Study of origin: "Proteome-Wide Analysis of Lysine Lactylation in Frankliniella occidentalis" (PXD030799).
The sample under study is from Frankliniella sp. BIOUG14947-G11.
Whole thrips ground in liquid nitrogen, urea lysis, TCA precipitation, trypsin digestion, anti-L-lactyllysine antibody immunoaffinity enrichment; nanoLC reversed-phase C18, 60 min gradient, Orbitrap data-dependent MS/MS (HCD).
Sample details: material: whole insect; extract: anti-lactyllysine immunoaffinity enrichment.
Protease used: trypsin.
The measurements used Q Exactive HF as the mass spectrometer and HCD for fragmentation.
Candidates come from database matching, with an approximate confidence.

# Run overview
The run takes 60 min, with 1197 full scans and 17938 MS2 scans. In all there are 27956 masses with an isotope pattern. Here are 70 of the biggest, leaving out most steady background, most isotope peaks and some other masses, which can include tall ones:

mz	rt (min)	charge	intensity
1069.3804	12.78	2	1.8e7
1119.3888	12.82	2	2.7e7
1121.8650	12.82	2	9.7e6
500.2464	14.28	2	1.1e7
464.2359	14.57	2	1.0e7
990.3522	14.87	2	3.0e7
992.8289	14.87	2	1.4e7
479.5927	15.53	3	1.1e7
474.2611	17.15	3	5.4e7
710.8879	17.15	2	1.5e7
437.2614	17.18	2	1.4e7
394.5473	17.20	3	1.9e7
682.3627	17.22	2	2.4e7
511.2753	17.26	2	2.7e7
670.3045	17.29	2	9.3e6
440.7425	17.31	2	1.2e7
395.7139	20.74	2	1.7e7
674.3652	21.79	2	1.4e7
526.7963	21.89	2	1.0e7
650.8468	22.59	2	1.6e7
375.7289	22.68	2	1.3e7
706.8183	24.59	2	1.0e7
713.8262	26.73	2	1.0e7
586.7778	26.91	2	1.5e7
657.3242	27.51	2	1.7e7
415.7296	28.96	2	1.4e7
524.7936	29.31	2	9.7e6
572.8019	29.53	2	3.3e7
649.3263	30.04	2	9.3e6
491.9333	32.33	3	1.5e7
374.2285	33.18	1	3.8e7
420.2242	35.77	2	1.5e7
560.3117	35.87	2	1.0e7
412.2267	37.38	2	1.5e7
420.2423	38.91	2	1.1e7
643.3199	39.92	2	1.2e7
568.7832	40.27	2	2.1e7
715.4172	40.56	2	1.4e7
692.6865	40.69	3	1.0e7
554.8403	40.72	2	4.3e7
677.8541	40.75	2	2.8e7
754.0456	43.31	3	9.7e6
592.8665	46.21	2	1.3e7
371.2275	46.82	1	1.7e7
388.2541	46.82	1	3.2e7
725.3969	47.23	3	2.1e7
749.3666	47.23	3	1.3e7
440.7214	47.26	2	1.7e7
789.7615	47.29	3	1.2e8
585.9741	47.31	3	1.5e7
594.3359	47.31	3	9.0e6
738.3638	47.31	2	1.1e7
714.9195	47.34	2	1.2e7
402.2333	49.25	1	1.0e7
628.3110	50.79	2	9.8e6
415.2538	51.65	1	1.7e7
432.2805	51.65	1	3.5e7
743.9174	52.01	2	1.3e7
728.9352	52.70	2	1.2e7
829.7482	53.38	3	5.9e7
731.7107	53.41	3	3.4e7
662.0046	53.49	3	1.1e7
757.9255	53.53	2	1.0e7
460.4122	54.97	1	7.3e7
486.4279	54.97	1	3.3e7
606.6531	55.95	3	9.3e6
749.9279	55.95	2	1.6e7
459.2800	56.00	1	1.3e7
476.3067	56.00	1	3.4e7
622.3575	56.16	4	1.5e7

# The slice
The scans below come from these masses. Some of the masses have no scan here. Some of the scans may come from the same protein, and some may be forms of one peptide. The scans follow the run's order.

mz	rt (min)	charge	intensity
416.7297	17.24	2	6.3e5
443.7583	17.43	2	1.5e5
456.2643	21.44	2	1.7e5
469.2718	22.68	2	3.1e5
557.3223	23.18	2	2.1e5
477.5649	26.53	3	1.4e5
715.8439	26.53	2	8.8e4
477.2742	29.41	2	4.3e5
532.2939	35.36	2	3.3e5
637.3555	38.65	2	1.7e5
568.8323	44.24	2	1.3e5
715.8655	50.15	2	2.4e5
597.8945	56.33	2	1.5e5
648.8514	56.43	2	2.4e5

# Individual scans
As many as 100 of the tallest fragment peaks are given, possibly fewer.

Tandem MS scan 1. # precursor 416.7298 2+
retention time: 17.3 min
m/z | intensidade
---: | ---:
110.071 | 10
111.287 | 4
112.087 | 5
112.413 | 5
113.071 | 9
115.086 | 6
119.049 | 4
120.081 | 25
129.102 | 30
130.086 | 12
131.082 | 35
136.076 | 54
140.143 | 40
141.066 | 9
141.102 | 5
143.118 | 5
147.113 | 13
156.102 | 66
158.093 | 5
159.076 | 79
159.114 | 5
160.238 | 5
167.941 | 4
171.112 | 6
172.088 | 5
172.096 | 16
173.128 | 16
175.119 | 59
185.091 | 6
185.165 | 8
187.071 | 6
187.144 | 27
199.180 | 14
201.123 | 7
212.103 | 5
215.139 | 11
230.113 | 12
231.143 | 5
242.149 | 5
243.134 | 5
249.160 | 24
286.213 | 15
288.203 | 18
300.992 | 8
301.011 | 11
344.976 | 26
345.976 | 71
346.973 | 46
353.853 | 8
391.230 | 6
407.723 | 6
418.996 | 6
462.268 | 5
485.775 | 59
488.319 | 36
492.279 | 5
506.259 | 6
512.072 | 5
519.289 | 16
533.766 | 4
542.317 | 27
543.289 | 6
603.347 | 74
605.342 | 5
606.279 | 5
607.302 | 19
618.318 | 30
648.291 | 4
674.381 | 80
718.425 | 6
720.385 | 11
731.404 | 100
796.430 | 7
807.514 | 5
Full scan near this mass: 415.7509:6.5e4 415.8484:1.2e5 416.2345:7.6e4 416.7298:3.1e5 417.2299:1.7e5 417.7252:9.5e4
Annotated peaks: 175.119 (y(1) +R); 288.203 (y(2) +L); 488.319 (y(3) +K[Lactyl]); 603.347 (y(4) +D); 674.381 (y(5) +A); 731.404 (y(6) +G); 159.076 (b(2) +TG); 230.113 (b(3) +A); 158.093 (y(1)-17); 141.066 (b(2)-18); 212.103 (b(3)-18); 131.082 (a(2)); 407.723 (precursor-18^2+); 112.087 (immonium R-17)
Proposed peptides:
- TGADK[Lactyl]LR (probable, 90%)

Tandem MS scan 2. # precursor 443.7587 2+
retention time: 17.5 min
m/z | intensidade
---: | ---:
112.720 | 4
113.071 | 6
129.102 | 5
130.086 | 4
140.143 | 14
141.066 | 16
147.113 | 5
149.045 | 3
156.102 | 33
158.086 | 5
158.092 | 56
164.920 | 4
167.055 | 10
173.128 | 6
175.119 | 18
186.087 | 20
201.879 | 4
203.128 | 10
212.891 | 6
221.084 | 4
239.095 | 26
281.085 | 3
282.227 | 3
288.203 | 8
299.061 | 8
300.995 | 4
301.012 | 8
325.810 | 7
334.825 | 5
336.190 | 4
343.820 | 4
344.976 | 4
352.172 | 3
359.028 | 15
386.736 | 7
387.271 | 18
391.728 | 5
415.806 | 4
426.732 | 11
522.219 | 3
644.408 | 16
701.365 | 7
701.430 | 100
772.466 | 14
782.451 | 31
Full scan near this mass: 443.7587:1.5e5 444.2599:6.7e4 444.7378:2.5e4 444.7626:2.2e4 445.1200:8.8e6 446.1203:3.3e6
Annotated peaks: 175.119 (y(1) +R); 288.203 (y(2) +L); 387.271 (y(3) +V); 644.408 (y(5) +GK[Lactyl]); 701.430 (y(6) +G); 772.466 (y(7) +A); 386.736 (y(7)^2+); 186.087 (b(2) +NA); 158.092 (a(2))
Proposed peptides:
- NAGGK[Lactyl]VLR (probable, 90%)

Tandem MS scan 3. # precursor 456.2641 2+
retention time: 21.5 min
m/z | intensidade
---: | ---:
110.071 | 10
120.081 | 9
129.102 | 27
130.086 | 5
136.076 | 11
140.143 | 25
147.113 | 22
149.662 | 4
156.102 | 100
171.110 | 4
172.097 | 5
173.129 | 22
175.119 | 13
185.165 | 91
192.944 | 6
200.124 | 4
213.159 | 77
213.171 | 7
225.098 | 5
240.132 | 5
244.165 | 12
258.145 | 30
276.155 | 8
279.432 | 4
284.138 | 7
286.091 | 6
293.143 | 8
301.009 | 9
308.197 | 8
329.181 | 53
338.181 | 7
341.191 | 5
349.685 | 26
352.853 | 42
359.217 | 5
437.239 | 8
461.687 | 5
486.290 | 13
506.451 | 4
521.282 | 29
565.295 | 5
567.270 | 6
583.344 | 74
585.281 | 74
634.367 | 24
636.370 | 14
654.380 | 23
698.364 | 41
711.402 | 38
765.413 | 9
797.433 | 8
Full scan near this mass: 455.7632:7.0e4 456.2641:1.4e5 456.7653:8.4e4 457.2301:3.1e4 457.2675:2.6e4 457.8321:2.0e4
Annotated peaks: 147.113 (y(1) +K); 276.155 (y(2) +E); 486.290 (y(4) +PL); 583.344 (y(5) +P); 654.380 (y(6) +A); 711.402 (y(7) +G); 258.145 (b(2) +K[Lactyl]G); 329.181 (b(3) +A); 636.370 (b(6) +PPL); 765.413 (b(7) +E); 129.102 (y(1)-18); 130.086 (y(1)-17); 240.132 (b(2)-18); 173.129 (a(1)); 308.197 (PPL internal); 437.239 (PPLE internal)
Proposed peptides:
- K[Lactyl]GAPPLEK (probable, 90%)

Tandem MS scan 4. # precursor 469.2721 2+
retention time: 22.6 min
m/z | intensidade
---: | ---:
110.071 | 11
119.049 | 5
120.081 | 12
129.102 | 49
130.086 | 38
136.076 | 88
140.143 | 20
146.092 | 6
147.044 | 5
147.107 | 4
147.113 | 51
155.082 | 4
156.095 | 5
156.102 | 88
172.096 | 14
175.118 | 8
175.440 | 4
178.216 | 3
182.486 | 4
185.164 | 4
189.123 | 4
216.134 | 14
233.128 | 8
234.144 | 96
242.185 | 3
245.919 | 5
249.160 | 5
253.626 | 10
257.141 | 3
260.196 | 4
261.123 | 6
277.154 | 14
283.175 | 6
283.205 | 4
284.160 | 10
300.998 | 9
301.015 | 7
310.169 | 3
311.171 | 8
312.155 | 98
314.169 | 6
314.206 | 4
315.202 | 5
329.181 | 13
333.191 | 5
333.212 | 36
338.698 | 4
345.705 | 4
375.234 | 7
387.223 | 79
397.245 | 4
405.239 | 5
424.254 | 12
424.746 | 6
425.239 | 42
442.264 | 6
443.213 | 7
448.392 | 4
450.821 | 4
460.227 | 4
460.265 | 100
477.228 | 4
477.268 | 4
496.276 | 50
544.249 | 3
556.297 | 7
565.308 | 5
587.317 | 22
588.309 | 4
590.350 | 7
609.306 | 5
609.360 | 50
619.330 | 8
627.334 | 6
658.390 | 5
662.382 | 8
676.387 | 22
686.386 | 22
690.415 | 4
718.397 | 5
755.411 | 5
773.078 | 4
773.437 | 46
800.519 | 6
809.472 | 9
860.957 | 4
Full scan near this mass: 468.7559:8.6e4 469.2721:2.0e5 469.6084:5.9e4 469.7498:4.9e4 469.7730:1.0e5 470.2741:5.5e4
Annotated peaks: 147.113 (y(1) +K); 234.144 (y(2) +S); 333.212 (y(3) +V); 496.276 (y(4) +Y); 609.360 (y(5) +I); 809.472 (y(6) +K[Lactyl]); 405.239 (y(6)^2+); 329.181 (b(2) +QK[Lactyl]); 442.264 (b(3) +I); 129.102 (y(1)-18); 130.086 (y(1)-17); 216.134 (y(2)-18); 315.202 (y(3)-18); 311.171 (b(2)-18); 312.155 (b(2)-17); 424.254 (b(3)-18); 425.239 (b(3)-17); 587.317 (b(4)-18); 686.386 (b(5)-18); 460.265 (precursor-18^2+); 249.160 (IY-28 internal); 277.154 (IY internal); 314.206 (K[Lactyl]I internal); 477.268 (K[Lactyl]IY internal); 136.076 (immonium Y)
Proposed peptides:
- QK[Lactyl]IYVSK (probable, 90%)

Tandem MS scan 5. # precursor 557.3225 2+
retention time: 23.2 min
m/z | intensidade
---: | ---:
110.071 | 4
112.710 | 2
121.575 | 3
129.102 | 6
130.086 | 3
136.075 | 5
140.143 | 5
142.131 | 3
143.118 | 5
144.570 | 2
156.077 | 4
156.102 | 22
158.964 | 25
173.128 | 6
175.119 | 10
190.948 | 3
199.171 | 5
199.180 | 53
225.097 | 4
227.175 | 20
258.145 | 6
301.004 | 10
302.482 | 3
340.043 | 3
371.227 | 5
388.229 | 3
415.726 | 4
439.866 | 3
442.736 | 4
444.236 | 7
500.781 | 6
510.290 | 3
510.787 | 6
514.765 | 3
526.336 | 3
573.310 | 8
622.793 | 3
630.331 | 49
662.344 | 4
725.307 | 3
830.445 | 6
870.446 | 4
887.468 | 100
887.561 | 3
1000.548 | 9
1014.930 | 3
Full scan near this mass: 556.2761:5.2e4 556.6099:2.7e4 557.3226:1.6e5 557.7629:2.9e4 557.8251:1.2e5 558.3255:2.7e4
Annotated peaks: 175.119 (y(1) +R); 388.229 (y(3) +NV); 573.310 (y(5) +GQ); 630.331 (y(6) +G); 830.445 (y(7) +K[Lactyl]); 415.726 (y(7)^2+); 887.468 (y(8) +G); 444.236 (y(8)^2+); 1000.548 (y(9) +I); 500.781 (y(9)^2+); 227.175 (b(2) +II); 870.446 (y(8)-17); 199.180 (a(2)); 258.145 (GK[Lactyl] internal); 371.227 (IGK[Lactyl] internal)
Proposed peptides:
- IIGK[Lactyl]GGQNVR (probable, 90%)

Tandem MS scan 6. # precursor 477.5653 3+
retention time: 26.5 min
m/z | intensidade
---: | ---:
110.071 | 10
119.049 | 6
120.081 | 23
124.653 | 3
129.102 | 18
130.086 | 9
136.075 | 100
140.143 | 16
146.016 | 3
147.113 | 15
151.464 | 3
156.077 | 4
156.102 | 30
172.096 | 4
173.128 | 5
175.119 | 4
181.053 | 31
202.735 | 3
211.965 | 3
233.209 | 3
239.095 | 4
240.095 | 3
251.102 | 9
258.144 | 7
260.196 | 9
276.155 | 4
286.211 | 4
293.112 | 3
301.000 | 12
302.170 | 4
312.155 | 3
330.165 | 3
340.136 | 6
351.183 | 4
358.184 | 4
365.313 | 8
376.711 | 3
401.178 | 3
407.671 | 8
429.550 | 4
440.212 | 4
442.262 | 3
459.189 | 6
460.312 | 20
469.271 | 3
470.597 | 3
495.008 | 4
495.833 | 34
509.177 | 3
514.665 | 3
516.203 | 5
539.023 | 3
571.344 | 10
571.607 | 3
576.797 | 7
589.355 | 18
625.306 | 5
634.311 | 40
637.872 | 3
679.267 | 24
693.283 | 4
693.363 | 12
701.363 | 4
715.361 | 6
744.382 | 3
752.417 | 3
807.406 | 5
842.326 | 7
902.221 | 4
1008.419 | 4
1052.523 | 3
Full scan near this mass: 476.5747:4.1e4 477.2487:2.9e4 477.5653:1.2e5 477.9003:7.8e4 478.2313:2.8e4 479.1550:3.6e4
Annotated peaks: 147.113 (y(1) +K); 260.196 (y(2) +L); 460.312 (y(3) +K[Lactyl]); 589.355 (y(4) +E); 752.417 (y(5) +Y); 376.711 (y(5)^2+); 576.797 (y(8)^2+ +RED); 634.311 (y(9)^2+ +D); 679.267 (b(5)); 340.136 (b(5)^2+); 842.326 (b(6) +Y); 129.102 (y(1)-18); 130.086 (y(1)-17); 571.344 (y(4)-18); 625.306 (y(9)-18^2+); 251.102 (a(2)); 293.112 (YE internal); 302.170 (EK[Lactyl]-28 internal); 312.155 (EK[Lactyl]-18 internal); 330.165 (EK[Lactyl] internal); 401.178 (DRE internal); 516.203 (DRED internal); 136.075 (immonium Y)
Proposed peptides:
- YDREDYEK[Lactyl]LK (probable, 90%)

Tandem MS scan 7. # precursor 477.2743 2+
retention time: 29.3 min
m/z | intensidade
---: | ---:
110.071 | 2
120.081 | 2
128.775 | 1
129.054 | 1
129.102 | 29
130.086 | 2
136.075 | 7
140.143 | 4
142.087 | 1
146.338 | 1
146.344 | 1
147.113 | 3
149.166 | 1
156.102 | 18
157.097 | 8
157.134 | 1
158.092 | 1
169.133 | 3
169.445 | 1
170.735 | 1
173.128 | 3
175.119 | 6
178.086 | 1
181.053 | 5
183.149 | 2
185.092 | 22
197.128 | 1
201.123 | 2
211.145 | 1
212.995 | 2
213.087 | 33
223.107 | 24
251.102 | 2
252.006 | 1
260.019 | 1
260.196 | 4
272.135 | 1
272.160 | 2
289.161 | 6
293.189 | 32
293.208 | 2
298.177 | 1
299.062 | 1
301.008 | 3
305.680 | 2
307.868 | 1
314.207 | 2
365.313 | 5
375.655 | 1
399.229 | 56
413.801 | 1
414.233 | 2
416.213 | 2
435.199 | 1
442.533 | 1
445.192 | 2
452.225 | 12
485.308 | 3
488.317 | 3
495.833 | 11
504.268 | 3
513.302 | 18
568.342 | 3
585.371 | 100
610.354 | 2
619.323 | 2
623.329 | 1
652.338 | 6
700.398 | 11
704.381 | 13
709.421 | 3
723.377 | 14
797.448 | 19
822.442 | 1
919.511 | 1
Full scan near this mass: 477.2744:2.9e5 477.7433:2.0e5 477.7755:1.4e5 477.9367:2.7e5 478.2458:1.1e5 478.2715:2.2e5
Annotated peaks: 175.119 (y(1) +R); 488.317 (y(3) +K[Lactyl]I); 585.371 (y(4) +P); 293.189 (y(4)^2+); 700.398 (y(5) +D); 797.448 (y(6) +P); 399.229 (y(6)^2+); 157.097 (b(2) +GV); 158.092 (y(1)-17); 568.342 (y(4)-17); 129.102 (a(2)); 169.133 (VP-28 internal); 185.092 (PD-28 internal); 197.128 (VP internal); 213.087 (PD internal); 298.177 (PK[Lactyl] internal); 314.207 (K[Lactyl]I internal)
Proposed peptides:
- GVPDPK[Lactyl]IR (probable, 90%)

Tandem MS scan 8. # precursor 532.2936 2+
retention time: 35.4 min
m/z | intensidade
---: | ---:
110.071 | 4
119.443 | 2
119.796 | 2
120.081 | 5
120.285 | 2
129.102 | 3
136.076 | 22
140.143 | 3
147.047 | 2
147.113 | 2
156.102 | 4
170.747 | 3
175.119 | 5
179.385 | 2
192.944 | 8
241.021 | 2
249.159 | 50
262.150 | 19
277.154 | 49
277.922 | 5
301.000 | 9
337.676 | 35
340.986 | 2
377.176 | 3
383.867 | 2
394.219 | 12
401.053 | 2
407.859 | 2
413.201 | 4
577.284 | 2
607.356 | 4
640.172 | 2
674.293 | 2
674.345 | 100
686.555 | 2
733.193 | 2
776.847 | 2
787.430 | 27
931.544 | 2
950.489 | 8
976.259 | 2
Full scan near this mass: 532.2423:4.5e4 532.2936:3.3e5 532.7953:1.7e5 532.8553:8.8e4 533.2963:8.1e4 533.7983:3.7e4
Annotated peaks: 175.119 (y(1) +R); 262.150 (y(2) +S); 377.176 (y(3) +D); 674.345 (y(5) +PK[Lactyl]); 337.676 (y(5)^2+); 787.430 (y(6) +I); 394.219 (y(6)^2+); 950.489 (y(7) +Y); 277.154 (b(2) +LY); 249.159 (a(2)); 413.201 (PK[Lactyl]D internal); 136.076 (immonium Y)
Proposed peptides:
- LYIPK[Lactyl]DSR (probable, 90%)

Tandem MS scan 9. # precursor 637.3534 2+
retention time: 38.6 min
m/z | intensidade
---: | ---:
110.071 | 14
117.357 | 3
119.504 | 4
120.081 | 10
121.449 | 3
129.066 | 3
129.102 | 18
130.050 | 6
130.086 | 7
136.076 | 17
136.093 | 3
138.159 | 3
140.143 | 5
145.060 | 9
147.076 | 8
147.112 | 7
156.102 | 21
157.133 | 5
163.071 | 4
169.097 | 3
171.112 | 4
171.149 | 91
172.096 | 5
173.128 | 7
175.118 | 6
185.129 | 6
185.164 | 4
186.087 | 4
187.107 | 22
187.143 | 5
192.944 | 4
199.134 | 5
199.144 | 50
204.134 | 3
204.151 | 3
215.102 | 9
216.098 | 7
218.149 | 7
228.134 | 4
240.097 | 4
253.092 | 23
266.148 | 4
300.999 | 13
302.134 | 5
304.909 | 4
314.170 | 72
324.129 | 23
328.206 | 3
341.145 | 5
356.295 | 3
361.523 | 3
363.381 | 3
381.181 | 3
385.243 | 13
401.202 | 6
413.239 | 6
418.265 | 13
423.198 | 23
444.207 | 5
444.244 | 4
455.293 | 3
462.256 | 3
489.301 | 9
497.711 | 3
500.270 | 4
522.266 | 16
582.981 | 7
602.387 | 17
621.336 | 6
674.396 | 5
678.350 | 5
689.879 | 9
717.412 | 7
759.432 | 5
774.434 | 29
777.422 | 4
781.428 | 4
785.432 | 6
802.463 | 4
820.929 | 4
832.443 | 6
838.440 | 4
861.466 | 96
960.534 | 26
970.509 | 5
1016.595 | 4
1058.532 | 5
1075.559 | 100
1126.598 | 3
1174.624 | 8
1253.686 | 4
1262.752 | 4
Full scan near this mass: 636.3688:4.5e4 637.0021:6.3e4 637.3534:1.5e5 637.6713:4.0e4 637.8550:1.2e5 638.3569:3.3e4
Annotated peaks: 147.112 (y(1) +K); 218.149 (y(2) +A); 418.265 (y(3) +K[Lactyl]); 489.301 (y(4) +A); 602.387 (y(5) +L); 717.412 (y(6) +D); 774.434 (y(7) +G); 861.466 (y(8) +S); 960.534 (y(9) +V); 1075.559 (y(10) +D); 1174.624 (y(11) +V); 199.144 (b(2) +VV); 314.170 (b(3) +D); 413.239 (b(4) +V); 500.270 (b(5) +S); 129.102 (y(1)-18); 130.086 (y(1)-17); 1058.532 (y(10)-17); 171.149 (a(2)); 385.243 (a(4)); 145.060 (SG internal); 157.133 (LA-28 internal); 169.097 (VS-18 internal); 185.129 (LA internal); 187.107 (VS internal); 215.102 (VD internal); 302.134 (DVS internal); 401.202 (VDVS internal)
Proposed peptides:
- VVDVSGDLAK[Lactyl]AK (probable, 90%)

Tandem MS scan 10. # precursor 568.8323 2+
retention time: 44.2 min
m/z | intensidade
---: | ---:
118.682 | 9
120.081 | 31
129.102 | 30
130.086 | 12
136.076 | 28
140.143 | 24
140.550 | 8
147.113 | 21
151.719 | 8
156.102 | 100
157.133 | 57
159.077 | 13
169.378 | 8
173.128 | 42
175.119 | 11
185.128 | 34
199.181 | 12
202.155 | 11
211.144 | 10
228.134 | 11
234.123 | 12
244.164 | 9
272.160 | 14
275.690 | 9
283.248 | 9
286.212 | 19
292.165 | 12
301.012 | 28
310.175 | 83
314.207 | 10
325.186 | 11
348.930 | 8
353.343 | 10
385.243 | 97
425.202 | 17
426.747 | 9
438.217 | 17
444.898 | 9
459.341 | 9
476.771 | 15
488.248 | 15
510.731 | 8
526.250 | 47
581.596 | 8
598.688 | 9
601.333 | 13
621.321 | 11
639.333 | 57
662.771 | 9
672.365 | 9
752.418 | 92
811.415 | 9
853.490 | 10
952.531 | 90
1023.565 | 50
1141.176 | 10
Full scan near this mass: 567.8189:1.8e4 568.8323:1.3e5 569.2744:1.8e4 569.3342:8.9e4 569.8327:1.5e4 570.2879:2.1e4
Annotated peaks: 147.113 (y(1) +K); 310.175 (y(2) +Y); 425.202 (y(3) +D); 526.250 (y(4) +T); 639.333 (y(5) +L); 752.418 (y(6) +L); 952.531 (y(7) +K[Lactyl]); 476.771 (y(7)^2+); 1023.565 (y(8) +A); 185.128 (b(2) +LA); 385.243 (b(3) +K[Lactyl]); 129.102 (y(1)-18); 130.086 (y(1)-17); 292.165 (y(2)-18); 621.321 (y(5)-18); 157.133 (a(2)); 244.164 (AK[Lactyl]-28 internal); 272.160 (AK[Lactyl] internal); 286.212 (K[Lactyl]L-28 internal); 314.207 (K[Lactyl]L internal); 136.076 (immonium Y)
Proposed peptides:
- LAK[Lactyl]LLTDYK (probable, 90%)

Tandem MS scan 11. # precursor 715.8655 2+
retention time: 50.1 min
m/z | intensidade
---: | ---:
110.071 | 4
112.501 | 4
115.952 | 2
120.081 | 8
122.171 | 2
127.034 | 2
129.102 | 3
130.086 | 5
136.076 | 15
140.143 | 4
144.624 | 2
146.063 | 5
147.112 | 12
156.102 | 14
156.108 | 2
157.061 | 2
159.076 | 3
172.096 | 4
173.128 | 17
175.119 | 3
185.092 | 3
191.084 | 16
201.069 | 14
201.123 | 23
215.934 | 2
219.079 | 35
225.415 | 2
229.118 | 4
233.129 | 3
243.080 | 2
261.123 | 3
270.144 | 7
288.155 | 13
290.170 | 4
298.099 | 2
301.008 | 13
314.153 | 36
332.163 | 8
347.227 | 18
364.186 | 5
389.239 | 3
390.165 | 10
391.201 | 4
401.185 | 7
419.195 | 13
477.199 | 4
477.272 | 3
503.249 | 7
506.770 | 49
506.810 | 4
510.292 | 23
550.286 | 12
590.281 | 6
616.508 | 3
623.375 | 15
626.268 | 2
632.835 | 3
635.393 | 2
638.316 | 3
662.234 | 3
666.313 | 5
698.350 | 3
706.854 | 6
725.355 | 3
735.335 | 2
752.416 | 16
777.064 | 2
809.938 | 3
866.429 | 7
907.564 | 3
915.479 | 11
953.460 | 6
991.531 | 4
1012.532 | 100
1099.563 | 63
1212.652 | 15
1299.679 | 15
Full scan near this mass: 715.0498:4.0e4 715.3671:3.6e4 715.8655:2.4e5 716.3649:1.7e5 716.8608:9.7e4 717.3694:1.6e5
Annotated peaks: 147.112 (y(1) +K); 347.227 (y(2) +K[Lactyl]); 510.292 (y(3) +Y); 623.375 (y(4) +I); 752.416 (y(5) +E); 915.479 (y(6) +Y); 1012.532 (y(7) +P); 506.770 (y(7)^2+); 1099.563 (y(8) +S); 550.286 (y(8)^2+); 1212.652 (y(9) +I); 1299.679 (y(10) +S); 219.079 (b(2) +MS); 332.163 (b(3) +I); 419.195 (b(4) +S); 129.102 (y(1)-18); 130.086 (y(1)-17); 201.069 (b(2)-18); 314.153 (b(3)-18); 401.185 (b(4)-18); 191.084 (a(2)); 391.201 (a(4)); 706.854 (precursor-18^2+); 173.128 (SI-28 internal); 185.092 (SP internal); 201.123 (SI internal); 233.129 (PY-28 internal); 261.123 (PY internal); 270.144 (SIS-18 internal); 288.155 (SIS internal); 364.186 (YK[Lactyl] internal); 390.165 (PYE internal); 477.199 (SPYE internal); 477.272 (IYK[Lactyl] internal); 503.249 (PYEI internal); 666.313 (PYEIY internal); 866.429 (PYEIYK[Lactyl] internal); 136.076 (immonium Y)
Proposed peptides:
- MSISPYEIYK[Lactyl]K (probable, 90%)

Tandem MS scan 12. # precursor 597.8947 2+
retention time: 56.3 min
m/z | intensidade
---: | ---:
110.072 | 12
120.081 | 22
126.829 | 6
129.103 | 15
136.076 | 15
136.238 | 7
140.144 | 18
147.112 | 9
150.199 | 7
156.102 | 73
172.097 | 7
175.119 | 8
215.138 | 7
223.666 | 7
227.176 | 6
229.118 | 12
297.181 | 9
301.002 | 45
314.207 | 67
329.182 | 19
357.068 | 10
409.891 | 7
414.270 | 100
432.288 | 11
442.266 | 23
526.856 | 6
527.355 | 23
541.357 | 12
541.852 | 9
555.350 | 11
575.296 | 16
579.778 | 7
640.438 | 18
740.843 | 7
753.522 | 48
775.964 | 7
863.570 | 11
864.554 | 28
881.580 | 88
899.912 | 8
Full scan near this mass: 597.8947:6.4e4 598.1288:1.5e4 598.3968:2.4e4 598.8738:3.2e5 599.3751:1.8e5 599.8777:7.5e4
Annotated peaks: 147.112 (y(1) +K); 414.270 (y(4) +PGI); 527.355 (y(5) +L); 640.438 (y(6) +I); 753.522 (y(7) +L); 881.580 (y(8) +Q); 541.357 (y(9)^2+ +K[Lactyl]); 314.207 (b(2) +IK[Lactyl]); 442.266 (b(3) +Q); 555.350 (b(4) +L); 129.103 (y(1)-18); 864.554 (y(8)-17); 297.181 (b(2)-17); 227.176 (LI internal); 329.182 (K[Lactyl]Q internal)
Proposed peptides:
- IK[Lactyl]QLILPGIK (probable, 90%)

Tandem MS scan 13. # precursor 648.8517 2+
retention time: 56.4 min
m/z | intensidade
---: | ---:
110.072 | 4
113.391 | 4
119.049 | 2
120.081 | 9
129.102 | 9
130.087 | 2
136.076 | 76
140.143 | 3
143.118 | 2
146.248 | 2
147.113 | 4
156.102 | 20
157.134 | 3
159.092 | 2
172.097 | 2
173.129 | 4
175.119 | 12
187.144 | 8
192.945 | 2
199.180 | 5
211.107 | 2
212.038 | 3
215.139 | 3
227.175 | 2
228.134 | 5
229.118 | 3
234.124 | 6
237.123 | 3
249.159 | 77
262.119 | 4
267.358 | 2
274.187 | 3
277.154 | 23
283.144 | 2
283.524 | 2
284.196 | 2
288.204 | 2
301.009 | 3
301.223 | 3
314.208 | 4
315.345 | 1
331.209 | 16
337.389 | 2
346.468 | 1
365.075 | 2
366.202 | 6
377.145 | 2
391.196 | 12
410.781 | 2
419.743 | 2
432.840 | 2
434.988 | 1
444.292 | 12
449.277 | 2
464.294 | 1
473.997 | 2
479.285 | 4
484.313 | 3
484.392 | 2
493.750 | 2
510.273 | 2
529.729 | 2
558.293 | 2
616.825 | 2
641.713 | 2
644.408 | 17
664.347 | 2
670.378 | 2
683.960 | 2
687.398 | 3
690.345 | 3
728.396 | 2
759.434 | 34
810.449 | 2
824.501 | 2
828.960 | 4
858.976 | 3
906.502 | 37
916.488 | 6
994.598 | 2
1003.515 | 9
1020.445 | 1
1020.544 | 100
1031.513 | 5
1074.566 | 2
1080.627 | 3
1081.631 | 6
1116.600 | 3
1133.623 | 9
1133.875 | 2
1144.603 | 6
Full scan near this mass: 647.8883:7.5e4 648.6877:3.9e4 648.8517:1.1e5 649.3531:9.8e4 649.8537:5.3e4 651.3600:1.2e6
Annotated peaks: 175.119 (y(1) +R); 274.187 (y(2) +V); 331.209 (y(3) +G); 444.292 (y(4) +L); 644.408 (y(5) +K[Lactyl]); 759.434 (y(6) +D); 906.502 (y(7) +F); 1020.544 (y(8) +N); 1133.623 (y(9) +L); 277.154 (b(2) +YL); 391.196 (b(3) +N); 1003.515 (y(8)-17); 1116.600 (y(9)-17); 249.159 (a(2)); 228.134 (LN internal); 234.124 (NF-28 internal); 262.119 (NF internal); 314.208 (K[Lactyl]L internal); 377.145 (NFD internal); 120.081 (immonium F); 136.076 (immonium Y)
Proposed peptides:
- YLNFDK[Lactyl]LGVR (probable, 90%)

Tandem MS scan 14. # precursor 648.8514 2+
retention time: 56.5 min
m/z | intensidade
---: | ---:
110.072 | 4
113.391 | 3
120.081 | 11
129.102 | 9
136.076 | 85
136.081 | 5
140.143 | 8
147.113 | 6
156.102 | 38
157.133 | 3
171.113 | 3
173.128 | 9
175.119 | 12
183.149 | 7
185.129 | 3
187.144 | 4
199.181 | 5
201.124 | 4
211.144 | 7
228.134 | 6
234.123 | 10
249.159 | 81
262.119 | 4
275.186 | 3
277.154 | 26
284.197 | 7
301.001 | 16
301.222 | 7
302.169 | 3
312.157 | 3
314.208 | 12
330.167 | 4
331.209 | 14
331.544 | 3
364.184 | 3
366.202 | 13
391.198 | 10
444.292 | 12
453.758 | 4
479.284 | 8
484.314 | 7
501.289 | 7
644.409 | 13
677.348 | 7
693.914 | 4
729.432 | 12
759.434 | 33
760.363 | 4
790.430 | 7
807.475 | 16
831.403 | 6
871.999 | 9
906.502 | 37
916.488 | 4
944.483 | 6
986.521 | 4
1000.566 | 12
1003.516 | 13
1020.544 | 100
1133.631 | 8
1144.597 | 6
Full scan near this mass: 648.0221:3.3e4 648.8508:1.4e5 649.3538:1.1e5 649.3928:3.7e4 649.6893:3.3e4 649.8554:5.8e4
Same precursor as scan 13 and at about the same time. Shared peaks include scan 13's y(1), y(3), y(4), y(5), y(6), y(7), y(8) and y(9).
Annotated peaks: 175.119 (y(1) +R); 331.209 (y(3) +GV); 444.292 (y(4) +L); 644.409 (y(5) +K[Lactyl]); 759.434 (y(6) +D); 906.502 (y(7) +F); 453.758 (y(7)^2+); 1020.544 (y(8) +N); 1133.631 (y(9) +L); 277.154 (b(2) +YL); 391.198 (b(3) +N); 1003.516 (y(8)-17); 249.159 (a(2)); 171.113 (LG internal); 228.134 (LN internal); 234.123 (NF-28 internal); 262.119 (NF internal); 314.208 (K[Lactyl]L internal); 120.081 (immonium F); 136.076 (immonium Y)
Proposed peptides:
- YLNFDK[Lactyl]LGVR (probable, 90%)

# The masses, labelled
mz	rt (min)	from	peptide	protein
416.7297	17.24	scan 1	TGADK[Lactyl]LR	Staphylococcal nuclease domain-containing protein 1 (A0A6J1RXX4)
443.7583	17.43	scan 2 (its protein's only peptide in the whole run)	NAGGK[Lactyl]VLR	Probable 4-coumarate--CoA ligase 3 (A0A9C6XAM8) (rests on one peptide)
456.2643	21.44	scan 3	K[Lactyl]GAPPLEK	Staphylococcal nuclease domain-containing protein 1 (A0A6J1RXX4)
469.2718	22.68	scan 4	QK[Lactyl]IYVSK	Large ribosomal subunit protein uL16 (A0A6J1S3U0)
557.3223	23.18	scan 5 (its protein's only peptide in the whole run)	IIGK[Lactyl]GGQNVR	Insulin-like growth factor 2 mRNA-binding protein 2 isoform X3 (A0A6J1SN74) (rests on one peptide)
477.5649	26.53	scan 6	YDREDYEK[Lactyl]LK	Large ribosomal subunit protein uL16 (A0A6J1S3U0)
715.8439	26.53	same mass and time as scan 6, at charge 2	YDREDYEK[Lactyl]LK	Large ribosomal subunit protein uL16 (A0A6J1S3U0)
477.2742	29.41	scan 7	GVPDPK[Lactyl]IR	Large ribosomal subunit protein uL16 (A0A6J1S3U0)
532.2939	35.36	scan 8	LYIPK[Lactyl]DSR	Staphylococcal nuclease domain-containing protein 1 (A0A6J1RXX4)
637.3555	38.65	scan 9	VVDVSGDLAK[Lactyl]AK	Staphylococcal nuclease domain-containing protein 1 (A0A6J1RXX4)
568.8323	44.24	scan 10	LAK[Lactyl]LLTDYK	Staphylococcal nuclease domain-containing protein 1 (A0A6J1RXX4)
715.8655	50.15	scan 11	MSISPYEIYK[Lactyl]K	D-altritol 5-dehydrogenase (A0A9C6XDX9)
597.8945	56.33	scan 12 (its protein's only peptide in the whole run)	IK[Lactyl]QLILPGIK	Phosphotransferase (A0A9C6X311) (rests on one peptide)
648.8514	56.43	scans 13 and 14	YLNFDK[Lactyl]LGVR	D-altritol 5-dehydrogenase (A0A9C6XDX9)

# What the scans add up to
- Scans 1, 3, 8, 9 and 10: 5 peptides of Staphylococcal nuclease domain-containing protein 1 (LOC113203370, A0A6J1RXX4, Frankliniella occidentalis). These scans cover residues 32-39, 294-300, 493-504, 531-538 and 860-868 of its 897 residues.
- Scans 4, 6 and 7: 3 peptides of Large ribosomal subunit protein uL16 (LOC113204787, A0A6J1S3U0, Frankliniella occidentalis). These scans cover residues 25-32, 163-169 and 176-185 of its 220 residues.
- Scans 11, 13 and 14: 2 peptides of D-altritol 5-dehydrogenase (LOC113215677, A0A9C6XDX9, Frankliniella occidentalis). These scans cover residues 110-120 and 148-157 of its 185 residues.